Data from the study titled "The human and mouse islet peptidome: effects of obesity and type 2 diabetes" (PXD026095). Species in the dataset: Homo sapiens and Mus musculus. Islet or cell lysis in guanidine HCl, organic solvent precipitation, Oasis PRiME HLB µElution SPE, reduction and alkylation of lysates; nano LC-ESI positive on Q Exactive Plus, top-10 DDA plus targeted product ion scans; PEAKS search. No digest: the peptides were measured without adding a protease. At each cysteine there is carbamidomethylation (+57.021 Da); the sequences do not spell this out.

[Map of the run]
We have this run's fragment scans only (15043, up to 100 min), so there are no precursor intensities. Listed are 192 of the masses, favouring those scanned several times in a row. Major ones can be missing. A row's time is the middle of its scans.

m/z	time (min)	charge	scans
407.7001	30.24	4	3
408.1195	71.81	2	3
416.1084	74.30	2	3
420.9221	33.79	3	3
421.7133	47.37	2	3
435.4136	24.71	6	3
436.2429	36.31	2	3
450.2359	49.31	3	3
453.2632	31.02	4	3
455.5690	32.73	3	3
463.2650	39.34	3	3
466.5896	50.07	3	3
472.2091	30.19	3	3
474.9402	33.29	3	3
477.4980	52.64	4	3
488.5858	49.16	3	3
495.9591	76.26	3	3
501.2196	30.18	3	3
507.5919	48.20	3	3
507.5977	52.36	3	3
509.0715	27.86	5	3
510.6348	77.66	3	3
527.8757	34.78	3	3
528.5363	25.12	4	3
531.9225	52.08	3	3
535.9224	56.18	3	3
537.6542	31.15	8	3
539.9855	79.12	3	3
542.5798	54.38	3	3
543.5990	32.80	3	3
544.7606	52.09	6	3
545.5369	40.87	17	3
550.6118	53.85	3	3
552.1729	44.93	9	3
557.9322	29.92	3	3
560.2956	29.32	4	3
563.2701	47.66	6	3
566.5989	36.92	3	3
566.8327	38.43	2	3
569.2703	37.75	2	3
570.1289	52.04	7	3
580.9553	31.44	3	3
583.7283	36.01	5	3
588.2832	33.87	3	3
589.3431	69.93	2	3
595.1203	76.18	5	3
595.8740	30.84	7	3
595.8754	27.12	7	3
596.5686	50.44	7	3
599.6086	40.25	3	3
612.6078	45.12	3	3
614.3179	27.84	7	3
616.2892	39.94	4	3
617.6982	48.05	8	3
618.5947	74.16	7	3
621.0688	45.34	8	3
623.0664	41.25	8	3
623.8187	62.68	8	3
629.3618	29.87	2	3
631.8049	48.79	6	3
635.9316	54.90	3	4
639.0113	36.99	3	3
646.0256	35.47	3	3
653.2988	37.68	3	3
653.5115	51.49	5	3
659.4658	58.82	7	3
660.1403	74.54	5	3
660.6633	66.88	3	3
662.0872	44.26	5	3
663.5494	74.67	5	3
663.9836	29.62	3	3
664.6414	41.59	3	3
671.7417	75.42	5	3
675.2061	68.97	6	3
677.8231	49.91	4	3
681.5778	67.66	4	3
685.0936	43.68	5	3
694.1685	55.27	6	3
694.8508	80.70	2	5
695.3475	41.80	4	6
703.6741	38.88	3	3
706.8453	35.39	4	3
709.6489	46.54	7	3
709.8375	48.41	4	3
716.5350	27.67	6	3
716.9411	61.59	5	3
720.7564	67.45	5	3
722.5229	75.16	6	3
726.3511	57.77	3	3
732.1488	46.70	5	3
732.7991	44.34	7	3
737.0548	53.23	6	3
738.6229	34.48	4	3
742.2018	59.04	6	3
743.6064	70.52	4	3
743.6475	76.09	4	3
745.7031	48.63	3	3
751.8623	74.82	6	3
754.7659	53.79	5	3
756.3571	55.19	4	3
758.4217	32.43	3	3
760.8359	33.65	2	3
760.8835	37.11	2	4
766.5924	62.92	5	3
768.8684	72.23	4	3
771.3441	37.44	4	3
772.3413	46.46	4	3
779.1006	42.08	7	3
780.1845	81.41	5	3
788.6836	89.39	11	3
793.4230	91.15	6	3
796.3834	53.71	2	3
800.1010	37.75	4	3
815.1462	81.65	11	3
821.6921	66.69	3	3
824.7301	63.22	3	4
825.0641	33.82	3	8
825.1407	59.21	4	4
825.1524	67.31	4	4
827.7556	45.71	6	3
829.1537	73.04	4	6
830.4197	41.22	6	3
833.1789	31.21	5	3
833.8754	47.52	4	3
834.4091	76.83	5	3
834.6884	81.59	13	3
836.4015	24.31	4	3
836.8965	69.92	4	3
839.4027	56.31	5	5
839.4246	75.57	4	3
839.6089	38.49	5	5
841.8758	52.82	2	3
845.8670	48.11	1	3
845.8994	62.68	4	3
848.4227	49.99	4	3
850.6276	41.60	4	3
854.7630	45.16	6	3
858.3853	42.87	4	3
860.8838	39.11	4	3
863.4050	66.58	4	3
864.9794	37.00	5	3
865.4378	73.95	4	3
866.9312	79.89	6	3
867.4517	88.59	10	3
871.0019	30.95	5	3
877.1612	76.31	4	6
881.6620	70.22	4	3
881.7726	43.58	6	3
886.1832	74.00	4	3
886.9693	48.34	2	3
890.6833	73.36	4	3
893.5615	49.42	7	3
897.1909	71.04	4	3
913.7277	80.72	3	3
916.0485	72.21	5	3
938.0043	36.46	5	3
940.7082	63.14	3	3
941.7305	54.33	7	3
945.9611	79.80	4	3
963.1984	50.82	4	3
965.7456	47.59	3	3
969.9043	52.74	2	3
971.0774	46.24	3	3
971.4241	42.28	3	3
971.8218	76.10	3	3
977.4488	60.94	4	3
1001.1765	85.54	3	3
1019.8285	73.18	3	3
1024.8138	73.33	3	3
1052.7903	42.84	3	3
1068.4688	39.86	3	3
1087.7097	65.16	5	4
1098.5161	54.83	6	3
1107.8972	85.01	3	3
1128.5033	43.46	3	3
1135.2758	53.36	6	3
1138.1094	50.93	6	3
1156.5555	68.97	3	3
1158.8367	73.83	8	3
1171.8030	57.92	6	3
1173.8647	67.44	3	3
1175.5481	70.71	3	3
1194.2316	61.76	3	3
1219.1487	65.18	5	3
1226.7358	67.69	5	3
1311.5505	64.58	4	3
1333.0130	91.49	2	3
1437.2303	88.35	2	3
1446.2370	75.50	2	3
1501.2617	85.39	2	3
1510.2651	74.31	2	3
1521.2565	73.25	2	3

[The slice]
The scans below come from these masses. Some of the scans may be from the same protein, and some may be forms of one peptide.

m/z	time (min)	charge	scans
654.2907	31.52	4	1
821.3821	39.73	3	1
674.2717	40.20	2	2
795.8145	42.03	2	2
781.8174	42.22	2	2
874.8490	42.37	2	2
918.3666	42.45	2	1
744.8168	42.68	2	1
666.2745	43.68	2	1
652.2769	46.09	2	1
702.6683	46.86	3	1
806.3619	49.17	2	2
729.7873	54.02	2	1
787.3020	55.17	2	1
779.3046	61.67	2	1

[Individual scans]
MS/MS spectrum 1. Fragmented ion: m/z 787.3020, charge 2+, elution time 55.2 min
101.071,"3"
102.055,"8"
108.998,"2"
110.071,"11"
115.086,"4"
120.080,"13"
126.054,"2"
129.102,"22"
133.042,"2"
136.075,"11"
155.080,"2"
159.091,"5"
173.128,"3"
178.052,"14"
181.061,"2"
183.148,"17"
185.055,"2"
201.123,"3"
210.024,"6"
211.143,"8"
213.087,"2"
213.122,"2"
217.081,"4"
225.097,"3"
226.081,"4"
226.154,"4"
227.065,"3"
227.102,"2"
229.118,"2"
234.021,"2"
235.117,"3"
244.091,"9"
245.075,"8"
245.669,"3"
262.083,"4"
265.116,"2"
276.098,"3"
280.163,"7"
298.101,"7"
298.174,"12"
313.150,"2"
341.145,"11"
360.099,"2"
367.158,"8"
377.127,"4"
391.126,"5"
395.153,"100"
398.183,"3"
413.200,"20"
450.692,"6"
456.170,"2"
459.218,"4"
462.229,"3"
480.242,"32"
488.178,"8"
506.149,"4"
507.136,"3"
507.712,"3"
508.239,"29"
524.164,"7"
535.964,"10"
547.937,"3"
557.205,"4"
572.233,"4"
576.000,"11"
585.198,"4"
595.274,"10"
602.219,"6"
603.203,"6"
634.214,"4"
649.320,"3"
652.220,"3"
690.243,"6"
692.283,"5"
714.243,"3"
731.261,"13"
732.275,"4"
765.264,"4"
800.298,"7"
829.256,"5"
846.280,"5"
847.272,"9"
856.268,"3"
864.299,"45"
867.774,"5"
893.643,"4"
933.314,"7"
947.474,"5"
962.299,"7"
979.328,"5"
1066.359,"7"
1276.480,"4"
Match: (pyro)-QADPLSDPDQM(ox)NED (confidence 0.99)
From: Pro-glucagon (GCG, P01275, Homo sapiens)
Labelled peaks:
101.071	imm. Q
102.055	imm. E
155.080	a(2)
245.075	y(2)-H2O
280.163	internal-PLS-H2O
298.101	b(3)
298.174	internal-PLS
341.145	internal-PDQ
360.099	y(3)-NH3
367.158	a(4)
377.127	y(3)
391.126	internal-DQM(ox)
395.153	b(4)
413.200	internal-DPLS
456.170	internal-DPDQ
480.242	a(5)
488.178	internal-PDQM(ox)
506.149	y(4)-H2O
507.136	y(4)-NH3
508.239	b(5)
524.164	y(4)
595.274	b(6)
602.219	internal-PDQM(ox)N
634.214	y(5)-H2O
652.220	y(5)
692.283	b(7)-H2O
731.261	internal-PDQM(ox)NE
800.298	y(7)-CH4SO
846.280	y(7)-H2O
847.272	y(7)-NH3
864.299	y(7)
962.299	y(8)-NH3
979.328	y(8)
1066.359	y(9)
1276.480	y(11)

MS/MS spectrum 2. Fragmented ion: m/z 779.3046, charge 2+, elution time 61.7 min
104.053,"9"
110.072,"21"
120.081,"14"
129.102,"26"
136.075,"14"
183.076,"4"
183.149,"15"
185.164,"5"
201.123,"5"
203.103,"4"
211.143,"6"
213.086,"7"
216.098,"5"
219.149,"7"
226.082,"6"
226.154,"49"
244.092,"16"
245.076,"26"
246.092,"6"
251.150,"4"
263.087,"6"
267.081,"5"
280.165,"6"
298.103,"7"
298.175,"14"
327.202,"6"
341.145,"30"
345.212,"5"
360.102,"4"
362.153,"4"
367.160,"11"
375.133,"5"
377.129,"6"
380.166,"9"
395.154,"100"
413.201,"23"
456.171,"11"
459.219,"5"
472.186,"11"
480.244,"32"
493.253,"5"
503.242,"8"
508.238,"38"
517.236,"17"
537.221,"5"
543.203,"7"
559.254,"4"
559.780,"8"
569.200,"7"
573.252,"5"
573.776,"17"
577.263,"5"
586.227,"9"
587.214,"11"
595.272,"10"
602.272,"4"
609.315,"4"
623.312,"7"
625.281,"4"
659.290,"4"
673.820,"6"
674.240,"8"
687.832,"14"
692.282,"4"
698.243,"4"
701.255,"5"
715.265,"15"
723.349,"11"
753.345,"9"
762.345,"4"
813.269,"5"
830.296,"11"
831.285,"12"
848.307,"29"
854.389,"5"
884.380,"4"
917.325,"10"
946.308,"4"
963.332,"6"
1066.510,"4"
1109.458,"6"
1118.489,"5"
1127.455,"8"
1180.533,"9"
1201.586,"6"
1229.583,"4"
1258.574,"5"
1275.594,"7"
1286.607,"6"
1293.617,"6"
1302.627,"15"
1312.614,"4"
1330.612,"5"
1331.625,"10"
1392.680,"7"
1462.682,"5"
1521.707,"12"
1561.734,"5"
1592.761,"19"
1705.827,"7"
Against scan 1, the neutral mass is about 15.99 Da lighter. The peaks in common include scan 1's b(3), b(4), b(5), b(6) and y(3). Moved by the same mass: scan 1's y(7) to 848.307, y(8) to 963.332.
Match: (pyro)-QADPLSDPDQMNED (confidence 0.99)
From: Pro-glucagon (GCG, P01275, Homo sapiens)
Labelled peaks:
104.053	imm. M
183.076	b(2)
245.076	y(2)-H2O
263.087	y(2)
280.165	internal-PLS-H2O
298.103	b(3)
298.175	internal-PLS
341.145	internal-PDQ
360.102	y(3)-NH3
367.160	a(4)
375.133	internal-DQM
377.129	y(3)
395.154	b(4)
413.201	internal-DPLS
456.171	internal-DPDQ
472.186	internal-PDQM
480.244	a(5)
508.238	b(5)
577.263	b(6)-H2O
586.227	internal-PDQMN
595.272	b(6)
625.281	internal-PLSDPD
692.282	b(7)-H2O
715.265	internal-PDQMNE
830.296	y(7)-H2O
831.285	y(7)-NH3
848.307	y(7)
946.308	y(8)-NH3
963.332	y(8)

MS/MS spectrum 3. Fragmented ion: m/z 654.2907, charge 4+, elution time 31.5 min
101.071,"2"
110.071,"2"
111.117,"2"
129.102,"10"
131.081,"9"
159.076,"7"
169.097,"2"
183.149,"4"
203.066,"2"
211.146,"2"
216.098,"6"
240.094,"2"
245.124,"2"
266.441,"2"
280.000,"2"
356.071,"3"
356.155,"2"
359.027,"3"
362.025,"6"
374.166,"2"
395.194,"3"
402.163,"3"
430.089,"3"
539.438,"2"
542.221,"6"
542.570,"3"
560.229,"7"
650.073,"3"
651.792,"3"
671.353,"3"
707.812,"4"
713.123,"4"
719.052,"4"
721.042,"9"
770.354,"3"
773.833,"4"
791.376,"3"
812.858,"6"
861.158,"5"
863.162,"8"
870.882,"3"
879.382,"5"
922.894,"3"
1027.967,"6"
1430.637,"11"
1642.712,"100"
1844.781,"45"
Match: SASQADPLSDPDQMNEDKRHSQGT (confidence 0.90)
From: Pro-glucagon (GCG, P01275, Homo sapiens)
Labelled peaks:
101.071	imm. Q
110.071	imm. H
131.081	a(2)
159.076	b(2)
183.149	internal-PL-CO
203.066	internal-SD
211.146	internal-PL
216.098	internal-SQ
356.155	b(4)-H2O
374.166	b(4)
402.163	internal-SQAD
542.221	b(6)-H2O
560.229	b(6)
651.792	y(11)++
812.858	y(14)-H2O++
879.382	y(15)++
922.894	y(16)++
1027.967	y(18)++
1430.637	y(12)
1642.712	y(14)
1844.781	y(16)

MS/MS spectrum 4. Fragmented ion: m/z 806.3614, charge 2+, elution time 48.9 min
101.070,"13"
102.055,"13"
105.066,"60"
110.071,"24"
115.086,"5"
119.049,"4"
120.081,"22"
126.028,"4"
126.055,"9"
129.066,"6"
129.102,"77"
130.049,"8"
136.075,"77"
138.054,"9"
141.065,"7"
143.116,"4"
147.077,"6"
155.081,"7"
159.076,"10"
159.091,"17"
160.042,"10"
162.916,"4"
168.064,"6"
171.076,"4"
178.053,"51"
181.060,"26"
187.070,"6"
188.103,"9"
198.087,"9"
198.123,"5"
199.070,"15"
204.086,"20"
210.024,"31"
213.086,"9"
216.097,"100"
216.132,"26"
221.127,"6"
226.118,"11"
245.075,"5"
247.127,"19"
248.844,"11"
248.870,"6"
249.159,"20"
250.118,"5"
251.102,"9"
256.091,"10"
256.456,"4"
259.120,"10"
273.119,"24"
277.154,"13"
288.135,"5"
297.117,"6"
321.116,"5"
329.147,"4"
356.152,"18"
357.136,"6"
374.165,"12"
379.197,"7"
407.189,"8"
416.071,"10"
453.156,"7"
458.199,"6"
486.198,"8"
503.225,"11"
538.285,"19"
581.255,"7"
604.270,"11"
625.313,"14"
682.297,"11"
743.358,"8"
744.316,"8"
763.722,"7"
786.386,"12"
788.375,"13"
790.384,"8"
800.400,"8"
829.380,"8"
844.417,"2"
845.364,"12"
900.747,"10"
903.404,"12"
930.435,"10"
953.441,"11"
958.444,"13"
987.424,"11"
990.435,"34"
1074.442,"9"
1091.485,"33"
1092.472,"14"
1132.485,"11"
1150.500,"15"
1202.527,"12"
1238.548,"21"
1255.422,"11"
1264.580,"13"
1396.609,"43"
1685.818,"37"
Match: SQGTFTSDYSKYLD (confidence 0.99)
From: Pro-glucagon (GCG, P01275, Homo sapiens)
Labelled peaks:
101.070	imm. Q
120.081	imm. F
136.075	imm. Y
188.103	a(2)
198.087	b(2)-H2O
199.070	b(2)-NH3
216.097	b(2)
247.127	y(2)
256.091	b(3)-NH3
273.119	b(3)
356.152	b(4)-H2O
357.136	b(4)-NH3
374.165	b(4)
379.197	internal-YSK
407.189	internal-GTFT
453.156	internal-SDYS
503.225	b(5)-H2O
538.285	y(4)
604.270	b(6)-H2O
625.313	y(5)
788.375	y(6)
903.404	y(7)
990.435	y(8)
1074.442	b(10)
1091.485	y(9)
1202.527	b(11)
1238.548	y(10)
1396.609	y(12)

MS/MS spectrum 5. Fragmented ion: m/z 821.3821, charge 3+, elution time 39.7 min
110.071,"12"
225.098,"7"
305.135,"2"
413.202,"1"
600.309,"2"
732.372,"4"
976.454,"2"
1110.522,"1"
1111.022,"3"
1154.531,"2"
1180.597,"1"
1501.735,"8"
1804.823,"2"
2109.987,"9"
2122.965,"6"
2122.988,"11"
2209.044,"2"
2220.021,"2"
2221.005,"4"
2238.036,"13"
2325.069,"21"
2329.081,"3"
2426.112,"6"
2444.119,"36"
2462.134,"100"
Match: HSQGTFTSDYSKYLDSRRAQD (confidence 0.90)
From: Pro-glucagon (GCG, P01275, Homo sapiens)
Labelled peaks:
110.071	imm. H
225.098	b(2)
732.372	y(6)
976.454	y(16)++
1110.522	y(19)-H2O++
1154.531	y(20)-NH3++
1501.735	y(12)
2109.987	y(18)
2220.021	y(19)-H2O
2221.005	y(19)-NH3
2238.036	y(19)
2325.069	y(20)
2329.081	b(20)
2462.134	precursor

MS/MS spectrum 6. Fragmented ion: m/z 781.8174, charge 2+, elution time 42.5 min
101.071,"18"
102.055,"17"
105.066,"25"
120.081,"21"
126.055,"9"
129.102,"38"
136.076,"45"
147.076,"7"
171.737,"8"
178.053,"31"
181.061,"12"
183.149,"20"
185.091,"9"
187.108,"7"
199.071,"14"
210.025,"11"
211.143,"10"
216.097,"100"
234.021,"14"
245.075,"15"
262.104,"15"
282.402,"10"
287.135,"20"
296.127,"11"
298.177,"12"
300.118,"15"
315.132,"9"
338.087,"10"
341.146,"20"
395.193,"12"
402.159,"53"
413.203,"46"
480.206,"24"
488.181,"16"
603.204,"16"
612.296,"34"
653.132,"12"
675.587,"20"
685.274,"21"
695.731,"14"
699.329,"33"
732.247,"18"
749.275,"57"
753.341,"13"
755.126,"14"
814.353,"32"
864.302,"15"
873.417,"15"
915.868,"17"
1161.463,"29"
Match: SQADPLSDPDQM(ox)NE (confidence 0.98)
From: Pro-glucagon (GCG, P01275, Homo sapiens)
Labelled peaks:
101.071	imm. Q
102.055	imm. E
183.149	internal-PL-CO
199.071	b(2)-NH3
211.143	internal-PL
216.097	b(2)
245.075	y(2)-NH3
262.104	y(2)
287.135	b(3)
298.177	internal-PLS
300.118	internal-SDP
341.146	internal-PDQ
402.159	b(4)
413.203	internal-DPLS
488.181	internal-PDQM(ox)
612.296	b(6)
685.274	y(6)-CH4SO
699.329	b(7)
732.247	y(6)-NH3
749.275	y(6)
814.353	b(8)
864.302	y(7)
1161.463	y(10)

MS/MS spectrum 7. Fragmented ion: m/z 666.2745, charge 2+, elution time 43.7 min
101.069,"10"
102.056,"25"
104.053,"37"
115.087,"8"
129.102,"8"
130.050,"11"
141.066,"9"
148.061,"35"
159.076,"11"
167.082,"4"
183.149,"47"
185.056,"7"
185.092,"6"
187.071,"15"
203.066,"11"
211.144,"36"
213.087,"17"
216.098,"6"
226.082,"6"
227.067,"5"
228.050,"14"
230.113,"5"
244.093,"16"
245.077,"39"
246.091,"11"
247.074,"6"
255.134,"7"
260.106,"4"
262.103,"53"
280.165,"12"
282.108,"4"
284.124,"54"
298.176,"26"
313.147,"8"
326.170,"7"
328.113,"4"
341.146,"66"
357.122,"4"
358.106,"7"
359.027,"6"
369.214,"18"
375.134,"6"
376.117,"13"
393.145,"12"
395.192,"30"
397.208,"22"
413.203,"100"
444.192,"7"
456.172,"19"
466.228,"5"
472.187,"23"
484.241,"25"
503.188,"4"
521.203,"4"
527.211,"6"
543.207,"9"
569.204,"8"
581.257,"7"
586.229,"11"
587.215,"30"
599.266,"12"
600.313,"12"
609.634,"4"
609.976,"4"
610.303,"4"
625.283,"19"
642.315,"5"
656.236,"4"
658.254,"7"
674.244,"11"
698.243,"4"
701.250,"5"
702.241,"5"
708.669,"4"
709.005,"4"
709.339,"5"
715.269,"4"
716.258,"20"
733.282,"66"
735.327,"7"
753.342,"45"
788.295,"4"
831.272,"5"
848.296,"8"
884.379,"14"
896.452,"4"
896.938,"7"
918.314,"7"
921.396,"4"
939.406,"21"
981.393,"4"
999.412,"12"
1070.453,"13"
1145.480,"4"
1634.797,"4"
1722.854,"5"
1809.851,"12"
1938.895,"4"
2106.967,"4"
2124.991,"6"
Match: ADPLSDPDQMNE (confidence 0.99)
From: Pro-glucagon (GCG, P01275, Homo sapiens)
Labelled peaks:
102.056	imm. E
104.053	imm. M
130.050	y(1)-H2O
148.061	y(1)
159.076	a(2)
187.071	b(2)
244.093	y(2)-H2O
245.077	y(2)-NH3
262.103	y(2)
280.165	internal-PLS-H2O
284.124	b(3)
298.176	internal-PLS
326.170	internal-DPL
328.113	internal-DPD
341.146	internal-PDQ
369.214	a(4)
375.134	y(3)-H2O
376.117	y(3)-NH3
393.145	y(3)
397.208	b(4)
413.203	internal-DPLS
456.172	internal-DPDQ
466.228	b(5)-H2O
472.187	internal-PDQM
484.241	b(5)
503.188	y(4)-H2O
521.203	y(4)
581.257	b(6)-H2O
586.229	internal-PDQMN
599.266	b(6)
625.283	internal-PLSDPD
715.269	y(6)-H2O
716.258	y(6)-NH3
733.282	y(6)
918.314	y(8)-NH3
921.396	b(9)-H2O
939.406	b(9)
1070.453	b(10)
1145.480	y(10)

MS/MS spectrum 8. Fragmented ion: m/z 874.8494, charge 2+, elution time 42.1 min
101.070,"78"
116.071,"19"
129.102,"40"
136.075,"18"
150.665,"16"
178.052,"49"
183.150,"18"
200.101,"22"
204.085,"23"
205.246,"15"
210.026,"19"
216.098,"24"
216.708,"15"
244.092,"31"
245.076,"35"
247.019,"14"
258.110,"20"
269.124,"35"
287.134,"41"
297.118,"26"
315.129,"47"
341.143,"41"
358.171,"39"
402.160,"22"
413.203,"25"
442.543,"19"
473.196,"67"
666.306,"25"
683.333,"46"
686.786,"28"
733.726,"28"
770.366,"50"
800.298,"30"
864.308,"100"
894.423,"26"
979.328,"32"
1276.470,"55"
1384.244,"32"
Relative to scan 1, this peptide measures about 175.09 Da heavier. Recurring here: scan 1's y(7) and y(8). Shifted by that mass: that scan's b(3) to 473.196 (b(5) here), b(5) to 683.333 (b(7) here), b(6) to 770.366 (b(8) here).
Match: ASQADPLSDPDQM(ox)NED (confidence 0.90)
From: Pro-glucagon (GCG, P01275, Homo sapiens)
Labelled peaks:
101.070	imm. Q
200.101	internal-QA
216.098	internal-SQ
244.092	internal-DQ
245.076	y(2)-H2O
269.124	b(3)-H2O
287.134	b(3)
315.129	internal-QAD
341.143	b(4)-NH3
358.171	b(4)
402.160	internal-SQAD
413.203	internal-DPLS
473.196	b(5)
666.306	b(7)-NH3
683.333	b(7)
770.366	b(8)
800.298	y(7)-CH4SO
864.308	y(7)
979.328	y(8)

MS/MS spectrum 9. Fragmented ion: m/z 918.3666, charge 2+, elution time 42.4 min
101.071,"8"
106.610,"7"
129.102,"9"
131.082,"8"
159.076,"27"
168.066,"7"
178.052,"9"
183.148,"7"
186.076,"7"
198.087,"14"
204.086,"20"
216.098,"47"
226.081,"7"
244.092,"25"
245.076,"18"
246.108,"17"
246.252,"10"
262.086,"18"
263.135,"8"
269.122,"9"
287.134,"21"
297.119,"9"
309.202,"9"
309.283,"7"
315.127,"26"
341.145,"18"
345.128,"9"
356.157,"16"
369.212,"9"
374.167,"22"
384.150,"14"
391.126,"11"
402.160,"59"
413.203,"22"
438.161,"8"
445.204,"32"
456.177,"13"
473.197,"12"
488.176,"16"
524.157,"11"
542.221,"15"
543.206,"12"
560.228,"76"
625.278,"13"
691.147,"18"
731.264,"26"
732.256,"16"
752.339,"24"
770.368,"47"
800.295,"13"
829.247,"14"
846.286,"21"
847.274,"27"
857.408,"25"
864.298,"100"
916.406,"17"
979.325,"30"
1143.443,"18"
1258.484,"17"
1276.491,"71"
Relative to scan 8, the neutral mass is about 87.03 Da heavier. Recurring here: that scan's y(7) and y(8). Moved by the same mass: that scan's b(3) to 374.167 (b(4) here), b(4) to 445.204 (b(5) here), b(5) to 560.228 (b(6) here), b(7) to 770.368 (b(8) here), b(8) to 857.408 (b(9) here).
Match: SASQADPLSDPDQM(ox)NED (confidence 0.99)
From: Pro-glucagon (GCG, P01275, Homo sapiens)
Labelled peaks:
101.071	imm. Q
131.082	a(2)
159.076	b(2)
198.087	internal-SQ-H2O
216.098	internal-SQ
244.092	internal-DQ
245.076	y(2)-H2O
246.108	b(3)
262.086	internal-M(ox)N
269.122	internal-ASQ-H2O
287.134	internal-ASQ
315.127	internal-QAD
341.145	internal-PDQ
356.157	b(4)-H2O
374.167	b(4)
391.126	internal-DQM(ox)
402.160	internal-SQAD
413.203	internal-DPLS
445.204	b(5)
524.157	y(4)
542.221	b(6)-H2O
543.206	b(6)-NH3
560.228	b(6)
625.278	internal-PLSDPD
731.264	internal-PDQM(ox)NE
770.368	b(8)
846.286	y(7)-H2O
847.274	y(7)-NH3
857.408	b(9)
864.298	y(7)
979.325	y(8)
1258.484	y(11)-H2O
1276.491	y(11)

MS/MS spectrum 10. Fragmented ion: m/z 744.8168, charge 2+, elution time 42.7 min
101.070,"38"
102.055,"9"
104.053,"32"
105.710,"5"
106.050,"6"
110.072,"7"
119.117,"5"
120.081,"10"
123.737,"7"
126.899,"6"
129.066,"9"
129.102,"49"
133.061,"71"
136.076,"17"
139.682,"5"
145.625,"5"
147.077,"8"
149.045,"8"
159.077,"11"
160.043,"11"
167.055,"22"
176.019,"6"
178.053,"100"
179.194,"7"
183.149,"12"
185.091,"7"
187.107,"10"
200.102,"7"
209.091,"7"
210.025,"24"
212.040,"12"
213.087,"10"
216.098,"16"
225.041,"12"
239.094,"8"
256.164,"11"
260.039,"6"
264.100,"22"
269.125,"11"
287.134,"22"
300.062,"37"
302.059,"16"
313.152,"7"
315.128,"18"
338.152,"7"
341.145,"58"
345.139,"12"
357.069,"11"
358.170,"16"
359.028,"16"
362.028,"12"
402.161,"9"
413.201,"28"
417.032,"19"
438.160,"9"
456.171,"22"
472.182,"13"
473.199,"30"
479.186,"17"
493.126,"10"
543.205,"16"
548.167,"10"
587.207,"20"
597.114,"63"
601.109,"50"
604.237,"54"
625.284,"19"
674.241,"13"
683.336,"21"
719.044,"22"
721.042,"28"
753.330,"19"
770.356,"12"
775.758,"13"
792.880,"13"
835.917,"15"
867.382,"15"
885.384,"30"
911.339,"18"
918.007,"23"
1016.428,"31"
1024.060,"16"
Relative to scan 8, this peptide measures about 260.07 Da lighter. Shared peaks include scan 8's b(3), b(4), b(5), b(7) and b(8). Shifted by that mass: that scan's y(7) to 604.237 (y(5) here).
Match: ASQADPLSDPDQMN (confidence 0.99)
From: Pro-glucagon (GCG, P01275, Homo sapiens)
Labelled peaks:
101.070	imm. Q
104.053	imm. M
133.061	y(1)
159.077	b(2)
264.100	y(2)
269.125	b(3)-H2O
287.134	b(3)
315.128	internal-QAD
341.145	b(4)-NH3
358.170	b(4)
402.161	internal-SQAD
413.201	internal-DPLS
456.171	b(5)-NH3
472.182	internal-PDQM
473.199	b(5)
587.207	y(5)-NH3
604.237	y(5)
625.284	internal-PLSDPD
683.336	b(7)
753.330	b(8)-NH3
770.356	b(8)
867.382	b(9)-H2O
885.384	b(9)
1016.428	y(9)

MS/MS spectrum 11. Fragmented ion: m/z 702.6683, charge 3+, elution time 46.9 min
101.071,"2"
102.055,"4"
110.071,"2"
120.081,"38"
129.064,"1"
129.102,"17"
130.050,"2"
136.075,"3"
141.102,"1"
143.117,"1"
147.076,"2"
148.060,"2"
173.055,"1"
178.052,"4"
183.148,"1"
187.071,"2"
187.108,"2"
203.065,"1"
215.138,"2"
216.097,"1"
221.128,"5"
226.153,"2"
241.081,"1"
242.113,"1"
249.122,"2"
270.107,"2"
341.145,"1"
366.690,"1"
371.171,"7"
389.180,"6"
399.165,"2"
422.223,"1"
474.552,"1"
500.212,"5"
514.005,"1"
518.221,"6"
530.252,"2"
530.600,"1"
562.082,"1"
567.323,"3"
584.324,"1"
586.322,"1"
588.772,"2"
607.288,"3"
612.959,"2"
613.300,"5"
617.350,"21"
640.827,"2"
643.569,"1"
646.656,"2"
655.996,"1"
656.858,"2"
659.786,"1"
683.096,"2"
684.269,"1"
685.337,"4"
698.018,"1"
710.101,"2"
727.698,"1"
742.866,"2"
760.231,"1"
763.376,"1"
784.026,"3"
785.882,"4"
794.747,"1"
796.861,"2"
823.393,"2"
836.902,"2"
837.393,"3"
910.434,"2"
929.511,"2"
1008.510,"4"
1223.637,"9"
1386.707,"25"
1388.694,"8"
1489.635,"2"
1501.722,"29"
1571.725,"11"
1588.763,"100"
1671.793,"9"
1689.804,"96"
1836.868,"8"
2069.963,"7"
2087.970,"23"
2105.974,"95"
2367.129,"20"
Match: (pyro)-QGTFTSDYSKYLDSRRAQ (confidence 0.99)
From: Pro-glucagon (GCG, P01275, Homo sapiens)
Labelled peaks:
101.071	imm. Q
120.081	imm. F
129.064	y(1)-H2O
130.050	y(1)-NH3
136.075	imm. Y
147.076	y(1)
203.065	internal-SD
221.128	internal-TF-CO
242.113	a(3)
249.122	internal-TF
270.107	b(3)
366.690	y(6)++
399.165	b(4)-H2O
500.212	b(5)-H2O
518.221	b(5)
612.959	y(15)+++
617.350	y(5)
685.337	y(11)-NH3++
742.866	y(12)-NH3++
785.882	y(13)-H2O++
836.902	y(14)-NH3++
910.434	y(15)-NH3++
1008.510	y(8)
1223.637	y(10)
1386.707	y(11)
1489.635	b(13)
1501.722	y(12)
1571.725	y(13)-NH3
1588.763	y(13)
1671.793	y(14)-H2O
1689.804	y(14)
1836.868	y(15)
2105.974	precursor

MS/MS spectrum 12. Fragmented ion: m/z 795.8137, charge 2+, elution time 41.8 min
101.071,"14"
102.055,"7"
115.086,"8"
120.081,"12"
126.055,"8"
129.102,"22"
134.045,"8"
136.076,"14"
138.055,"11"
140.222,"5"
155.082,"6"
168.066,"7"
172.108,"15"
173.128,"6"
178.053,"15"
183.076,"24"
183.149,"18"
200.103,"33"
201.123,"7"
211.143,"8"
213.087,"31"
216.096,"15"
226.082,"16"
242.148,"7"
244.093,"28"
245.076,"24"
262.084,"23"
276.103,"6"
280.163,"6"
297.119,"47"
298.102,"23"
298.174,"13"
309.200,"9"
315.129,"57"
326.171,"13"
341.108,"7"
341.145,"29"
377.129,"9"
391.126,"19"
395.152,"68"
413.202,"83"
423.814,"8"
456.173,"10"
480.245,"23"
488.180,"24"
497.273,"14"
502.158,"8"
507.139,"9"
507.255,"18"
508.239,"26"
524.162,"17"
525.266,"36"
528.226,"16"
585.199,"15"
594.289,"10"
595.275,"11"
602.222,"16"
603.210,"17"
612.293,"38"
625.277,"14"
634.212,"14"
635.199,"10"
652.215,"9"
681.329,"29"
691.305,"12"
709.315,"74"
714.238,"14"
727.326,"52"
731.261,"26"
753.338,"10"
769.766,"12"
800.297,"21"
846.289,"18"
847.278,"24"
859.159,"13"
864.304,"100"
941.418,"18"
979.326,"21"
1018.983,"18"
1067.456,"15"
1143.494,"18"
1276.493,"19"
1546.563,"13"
Compared with scan 1, the neutral mass is about 17.02 Da heavier. Shared peaks include that scan's y(3), y(4), y(5), y(7), y(8) and y(11). Shifted by that mass: scan 1's b(3) to 315.129, b(5) to 525.266, b(6) to 612.293.
Match: QADPLSDPDQM(ox)NED (confidence 0.99)
From: Pro-glucagon (GCG, P01275, Homo sapiens)
Labelled peaks:
101.071	a(1)
102.055	imm. E
134.045	y(1)
172.108	a(2)
173.128	internal-LS-CO
183.076	b(2)-NH3
183.149	internal-PL-CO
200.103	b(2)
201.123	internal-LS
211.143	internal-PL
213.087	internal-DP
216.096	internal-DQ-CO
244.093	internal-DQ
245.076	y(2)-H2O
262.084	internal-M(ox)N
276.103	internal-QM(ox)
280.163	internal-PLS-H2O
297.119	b(3)-H2O
298.102	b(3)-NH3
298.174	internal-PLS
315.129	b(3)
326.171	internal-DPL
341.145	internal-PDQ
377.129	y(3)
391.126	internal-DQM(ox)
395.152	b(4)-NH3
413.202	internal-DPLS
456.173	internal-DPDQ
488.180	internal-PDQM(ox)
497.273	a(5)
507.139	y(4)-NH3
507.255	b(5)-H2O
508.239	b(5)-NH3
524.162	y(4)
525.266	b(5)
594.289	b(6)-H2O
595.275	b(6)-NH3
602.222	internal-PDQM(ox)N
612.293	b(6)
625.277	internal-PLSDPD
634.212	y(5)-H2O
635.199	y(5)-NH3
652.215	y(5)
709.315	b(7)-H2O
727.326	b(7)
731.261	internal-PDQM(ox)NE
846.289	y(7)-H2O
847.278	y(7)-NH3
864.304	y(7)
979.326	y(8)
1067.456	b(10)
1276.493	y(11)

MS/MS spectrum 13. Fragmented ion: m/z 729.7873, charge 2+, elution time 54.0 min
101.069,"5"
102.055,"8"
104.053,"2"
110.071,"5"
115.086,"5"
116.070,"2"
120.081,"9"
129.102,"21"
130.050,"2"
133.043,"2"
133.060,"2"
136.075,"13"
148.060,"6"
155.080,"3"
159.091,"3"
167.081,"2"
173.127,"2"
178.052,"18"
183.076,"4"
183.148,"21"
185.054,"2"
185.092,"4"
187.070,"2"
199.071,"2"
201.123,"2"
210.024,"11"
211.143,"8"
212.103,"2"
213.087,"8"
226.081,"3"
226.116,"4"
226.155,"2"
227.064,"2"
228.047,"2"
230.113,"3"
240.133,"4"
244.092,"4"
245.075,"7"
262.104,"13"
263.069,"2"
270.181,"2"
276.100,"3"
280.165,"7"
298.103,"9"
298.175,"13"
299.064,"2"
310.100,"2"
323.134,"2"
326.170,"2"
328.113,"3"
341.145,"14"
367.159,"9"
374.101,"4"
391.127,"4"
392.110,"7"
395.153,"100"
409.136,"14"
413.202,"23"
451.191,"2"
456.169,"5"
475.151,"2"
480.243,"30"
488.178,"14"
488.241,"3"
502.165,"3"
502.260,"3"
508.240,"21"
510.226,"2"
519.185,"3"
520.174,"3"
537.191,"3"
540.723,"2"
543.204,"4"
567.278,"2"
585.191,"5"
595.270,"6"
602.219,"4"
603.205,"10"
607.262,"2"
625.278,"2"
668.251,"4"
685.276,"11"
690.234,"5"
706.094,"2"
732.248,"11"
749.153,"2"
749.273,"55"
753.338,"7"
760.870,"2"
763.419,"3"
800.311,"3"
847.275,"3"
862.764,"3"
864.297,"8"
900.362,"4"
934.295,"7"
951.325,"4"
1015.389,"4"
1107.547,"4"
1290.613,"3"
Against scan 1, the neutral mass is about 115.03 Da lighter. Shared peaks include scan 1's b(3), b(4), b(5) and b(6). Shifted by that mass: that scan's y(3) to 262.104 (y(2) here), y(4) to 409.136 (y(3) here), y(5) to 537.191 (y(4) here), y(7) to 749.273 (y(6) here), y(8) to 864.297 (y(7) here).
Match: (pyro)-QADPLSDPDQM(ox)NE (confidence 0.99)
From: Pro-glucagon (GCG, P01275, Homo sapiens)
Labelled peaks:
101.069	imm. Q
102.055	imm. E
104.053	imm. M
130.050	y(1)-H2O
148.060	y(1)
155.080	a(2)
173.127	internal-LS-CO
183.076	b(2)
183.148	internal-PL-CO
185.092	internal-DP-CO
187.070	internal-AD
201.123	internal-LS
211.143	internal-PL
213.087	internal-DP
244.092	y(2)-H2O
245.075	y(2)-NH3
262.104	y(2)
276.100	internal-QM(ox)
280.165	internal-PLS-H2O
298.103	b(3)
298.175	internal-PLS
326.170	internal-DPL
328.113	internal-DPD
341.145	internal-PDQ
367.159	a(4)
391.127	y(3)-H2O
392.110	y(3)-NH3
395.153	b(4)
409.136	y(3)
413.202	internal-DPLS
456.169	internal-DPDQ
480.243	a(5)
488.178	internal-PDQM(ox)
508.240	b(5)
519.185	y(4)-H2O
520.174	y(4)-NH3
537.191	y(4)
567.278	a(6)
595.270	b(6)
602.219	internal-PDQM(ox)N
625.278	internal-PLSDPD
685.276	y(6)-CH4SO
732.248	y(6)-NH3
749.273	y(6)
847.275	y(7)-NH3
864.297	y(7)
934.295	y(8)-NH3
951.325	y(8)

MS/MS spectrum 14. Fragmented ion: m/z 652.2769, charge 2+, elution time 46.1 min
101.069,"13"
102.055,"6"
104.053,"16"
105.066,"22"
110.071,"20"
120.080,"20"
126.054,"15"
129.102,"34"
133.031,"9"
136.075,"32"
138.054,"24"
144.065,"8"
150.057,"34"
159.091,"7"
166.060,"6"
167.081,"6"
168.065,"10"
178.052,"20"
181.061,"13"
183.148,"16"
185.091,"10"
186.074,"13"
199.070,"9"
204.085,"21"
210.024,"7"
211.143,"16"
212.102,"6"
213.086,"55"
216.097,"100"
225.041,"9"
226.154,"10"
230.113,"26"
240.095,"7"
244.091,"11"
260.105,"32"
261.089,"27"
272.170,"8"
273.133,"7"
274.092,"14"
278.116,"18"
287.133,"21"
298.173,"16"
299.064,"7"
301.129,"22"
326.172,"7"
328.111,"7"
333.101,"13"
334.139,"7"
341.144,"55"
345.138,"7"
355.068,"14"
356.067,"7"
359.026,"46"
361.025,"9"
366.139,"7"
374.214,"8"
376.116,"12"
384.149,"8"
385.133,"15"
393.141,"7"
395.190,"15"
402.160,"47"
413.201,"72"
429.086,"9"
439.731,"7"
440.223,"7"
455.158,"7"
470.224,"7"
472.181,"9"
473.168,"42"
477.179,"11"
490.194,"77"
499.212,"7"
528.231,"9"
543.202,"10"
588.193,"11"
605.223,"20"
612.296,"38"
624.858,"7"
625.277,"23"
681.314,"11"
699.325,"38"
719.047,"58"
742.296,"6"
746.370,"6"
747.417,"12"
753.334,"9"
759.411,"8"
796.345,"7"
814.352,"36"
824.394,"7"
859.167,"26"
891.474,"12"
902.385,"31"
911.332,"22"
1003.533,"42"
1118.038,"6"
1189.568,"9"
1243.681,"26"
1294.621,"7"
Against scan 6, the neutral mass is about 259.08 Da lighter. Recurring here: that scan's b(2), b(3), b(4), b(6), b(7) and b(8). Moved by the same mass: scan 6's y(6) to 490.194 (y(4) here), y(7) to 605.223 (y(5) here), y(10) to 902.385 (y(8) here).
Match: SQADPLSDPDQM (confidence 0.99)
From: Pro-glucagon (GCG, P01275, Homo sapiens)
Labelled peaks:
101.069	imm. Q
104.053	imm. M
150.057	y(1)
199.070	b(2)-NH3
216.097	b(2)
260.105	y(2)-H2O
261.089	y(2)-NH3
278.116	y(2)
287.133	b(3)
298.173	internal-PLS
326.172	internal-DPL
328.111	internal-DPD
341.144	internal-PDQ
376.116	y(3)-NH3
384.149	b(4)-H2O
385.133	b(4)-NH3
393.141	y(3)
402.160	b(4)
413.201	internal-DPLS
472.181	y(4)-H2O
473.168	y(4)-NH3
490.194	y(4)
499.212	b(5)
588.193	y(5)-NH3
605.223	y(5)
612.296	b(6)
625.277	internal-PLSDPD
681.314	b(7)-H2O
699.325	b(7)
796.345	b(8)-H2O
814.352	b(8)
902.385	y(8)

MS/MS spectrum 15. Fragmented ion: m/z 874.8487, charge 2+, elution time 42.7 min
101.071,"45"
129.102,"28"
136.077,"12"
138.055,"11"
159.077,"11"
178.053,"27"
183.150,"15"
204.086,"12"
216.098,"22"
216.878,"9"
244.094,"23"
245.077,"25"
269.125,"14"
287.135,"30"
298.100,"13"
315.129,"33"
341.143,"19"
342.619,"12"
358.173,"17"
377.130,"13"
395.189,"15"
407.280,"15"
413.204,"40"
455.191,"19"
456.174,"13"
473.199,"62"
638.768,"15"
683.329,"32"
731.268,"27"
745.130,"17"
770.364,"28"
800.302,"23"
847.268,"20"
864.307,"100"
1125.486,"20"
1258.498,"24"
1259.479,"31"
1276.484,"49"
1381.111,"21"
The same precursor as scan 8. The peaks in common include that scan's b(3), b(4), b(5), b(7), b(8) and y(7).
Match: ASQADPLSDPDQM(ox)NED (confidence 0.98)
From: Pro-glucagon (GCG, P01275, Homo sapiens)
Labelled peaks:
101.071	imm. Q
159.077	b(2)
216.098	internal-SQ
244.094	internal-DQ
245.077	y(2)-H2O
269.125	b(3)-H2O
287.135	b(3)
315.129	internal-QAD
341.143	b(4)-NH3
358.173	b(4)
377.130	y(3)
413.204	internal-DPLS
455.191	b(5)-H2O
456.174	b(5)-NH3
473.199	b(5)
683.329	b(7)
731.268	internal-PDQM(ox)NE
770.364	b(8)
800.302	y(7)-CH4SO
847.268	y(7)-NH3
864.307	y(7)
1258.498	y(11)-H2O
1259.479	y(11)-NH3
1276.484	y(11)

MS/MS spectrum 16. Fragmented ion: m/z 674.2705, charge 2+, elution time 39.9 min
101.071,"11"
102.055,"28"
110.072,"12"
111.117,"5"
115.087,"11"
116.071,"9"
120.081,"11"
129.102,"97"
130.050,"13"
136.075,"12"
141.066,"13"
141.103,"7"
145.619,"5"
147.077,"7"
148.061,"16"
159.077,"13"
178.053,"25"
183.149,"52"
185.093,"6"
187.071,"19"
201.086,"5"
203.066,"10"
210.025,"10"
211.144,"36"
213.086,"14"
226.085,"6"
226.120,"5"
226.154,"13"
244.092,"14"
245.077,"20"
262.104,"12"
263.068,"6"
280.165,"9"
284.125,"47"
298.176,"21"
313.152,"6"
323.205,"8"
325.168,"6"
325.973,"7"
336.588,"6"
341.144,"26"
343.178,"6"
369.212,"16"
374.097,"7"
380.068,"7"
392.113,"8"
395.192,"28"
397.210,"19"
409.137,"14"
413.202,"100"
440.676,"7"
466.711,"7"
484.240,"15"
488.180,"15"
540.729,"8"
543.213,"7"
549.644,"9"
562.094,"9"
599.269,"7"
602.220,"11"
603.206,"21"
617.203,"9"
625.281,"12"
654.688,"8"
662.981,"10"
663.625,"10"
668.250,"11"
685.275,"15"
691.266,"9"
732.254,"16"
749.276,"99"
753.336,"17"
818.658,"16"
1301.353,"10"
Compared with scan 7, this peptide measures about 15.99 Da heavier. Recurring here: that scan's b(2), b(3), b(4), b(5), b(6), y(1) and y(2). Moved by the same mass: that scan's y(3) to 409.137, y(6) to 749.276.
Match: ADPLSDPDQM(ox)NE (confidence 0.99)
From: Pro-glucagon (GCG, P01275, Homo sapiens)
Labelled peaks:
101.071	imm. Q
102.055	imm. E
130.050	y(1)-H2O
148.061	y(1)
159.077	a(2)
187.071	b(2)
244.092	y(2)-H2O
245.077	y(2)-NH3
262.104	y(2)
280.165	internal-PLS-H2O
284.125	b(3)
298.176	internal-PLS
341.144	internal-PDQ
369.212	a(4)
392.113	y(3)-NH3
397.210	b(4)
409.137	y(3)
413.202	internal-DPLS
484.240	b(5)
488.180	internal-PDQM(ox)
599.269	b(6)
625.281	internal-PLSDPD
685.275	y(6)-CH4SO
732.254	y(6)-NH3
749.276	y(6)

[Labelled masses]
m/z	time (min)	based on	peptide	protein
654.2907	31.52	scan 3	SASQADPLSDPDQMNEDKRHSQGT	GCG
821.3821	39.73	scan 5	HSQGTFTSDYSKYLDSRRAQD	GCG
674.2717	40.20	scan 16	ADPLSDPDQM(ox)NE	GCG
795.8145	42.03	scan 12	QADPLSDPDQM(ox)NED	GCG
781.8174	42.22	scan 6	SQADPLSDPDQM(ox)NE	GCG
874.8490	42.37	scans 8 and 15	ASQADPLSDPDQM(ox)NED	GCG
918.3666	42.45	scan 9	SASQADPLSDPDQM(ox)NED	GCG
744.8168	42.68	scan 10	ASQADPLSDPDQMN	GCG
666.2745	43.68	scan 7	ADPLSDPDQMNE	GCG
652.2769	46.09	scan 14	SQADPLSDPDQM	GCG
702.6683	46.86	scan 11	(pyro)-QGTFTSDYSKYLDSRRAQ	GCG
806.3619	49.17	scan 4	SQGTFTSDYSKYLD	GCG
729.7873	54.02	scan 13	(pyro)-QADPLSDPDQM(ox)NE	GCG
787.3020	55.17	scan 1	(pyro)-QADPLSDPDQM(ox)NED	GCG
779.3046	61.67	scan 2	(pyro)-QADPLSDPDQMNED	GCG

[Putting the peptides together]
- Scans 1, 2, 3, 4, 5, 6, 7, 8, 9, 10, 11, 12, 13, 14, 15 and 16: 12 peptides of Pro-glucagon (GCG, P01275, Homo sapiens). These scans cover residues 34-73 of its 180 residues.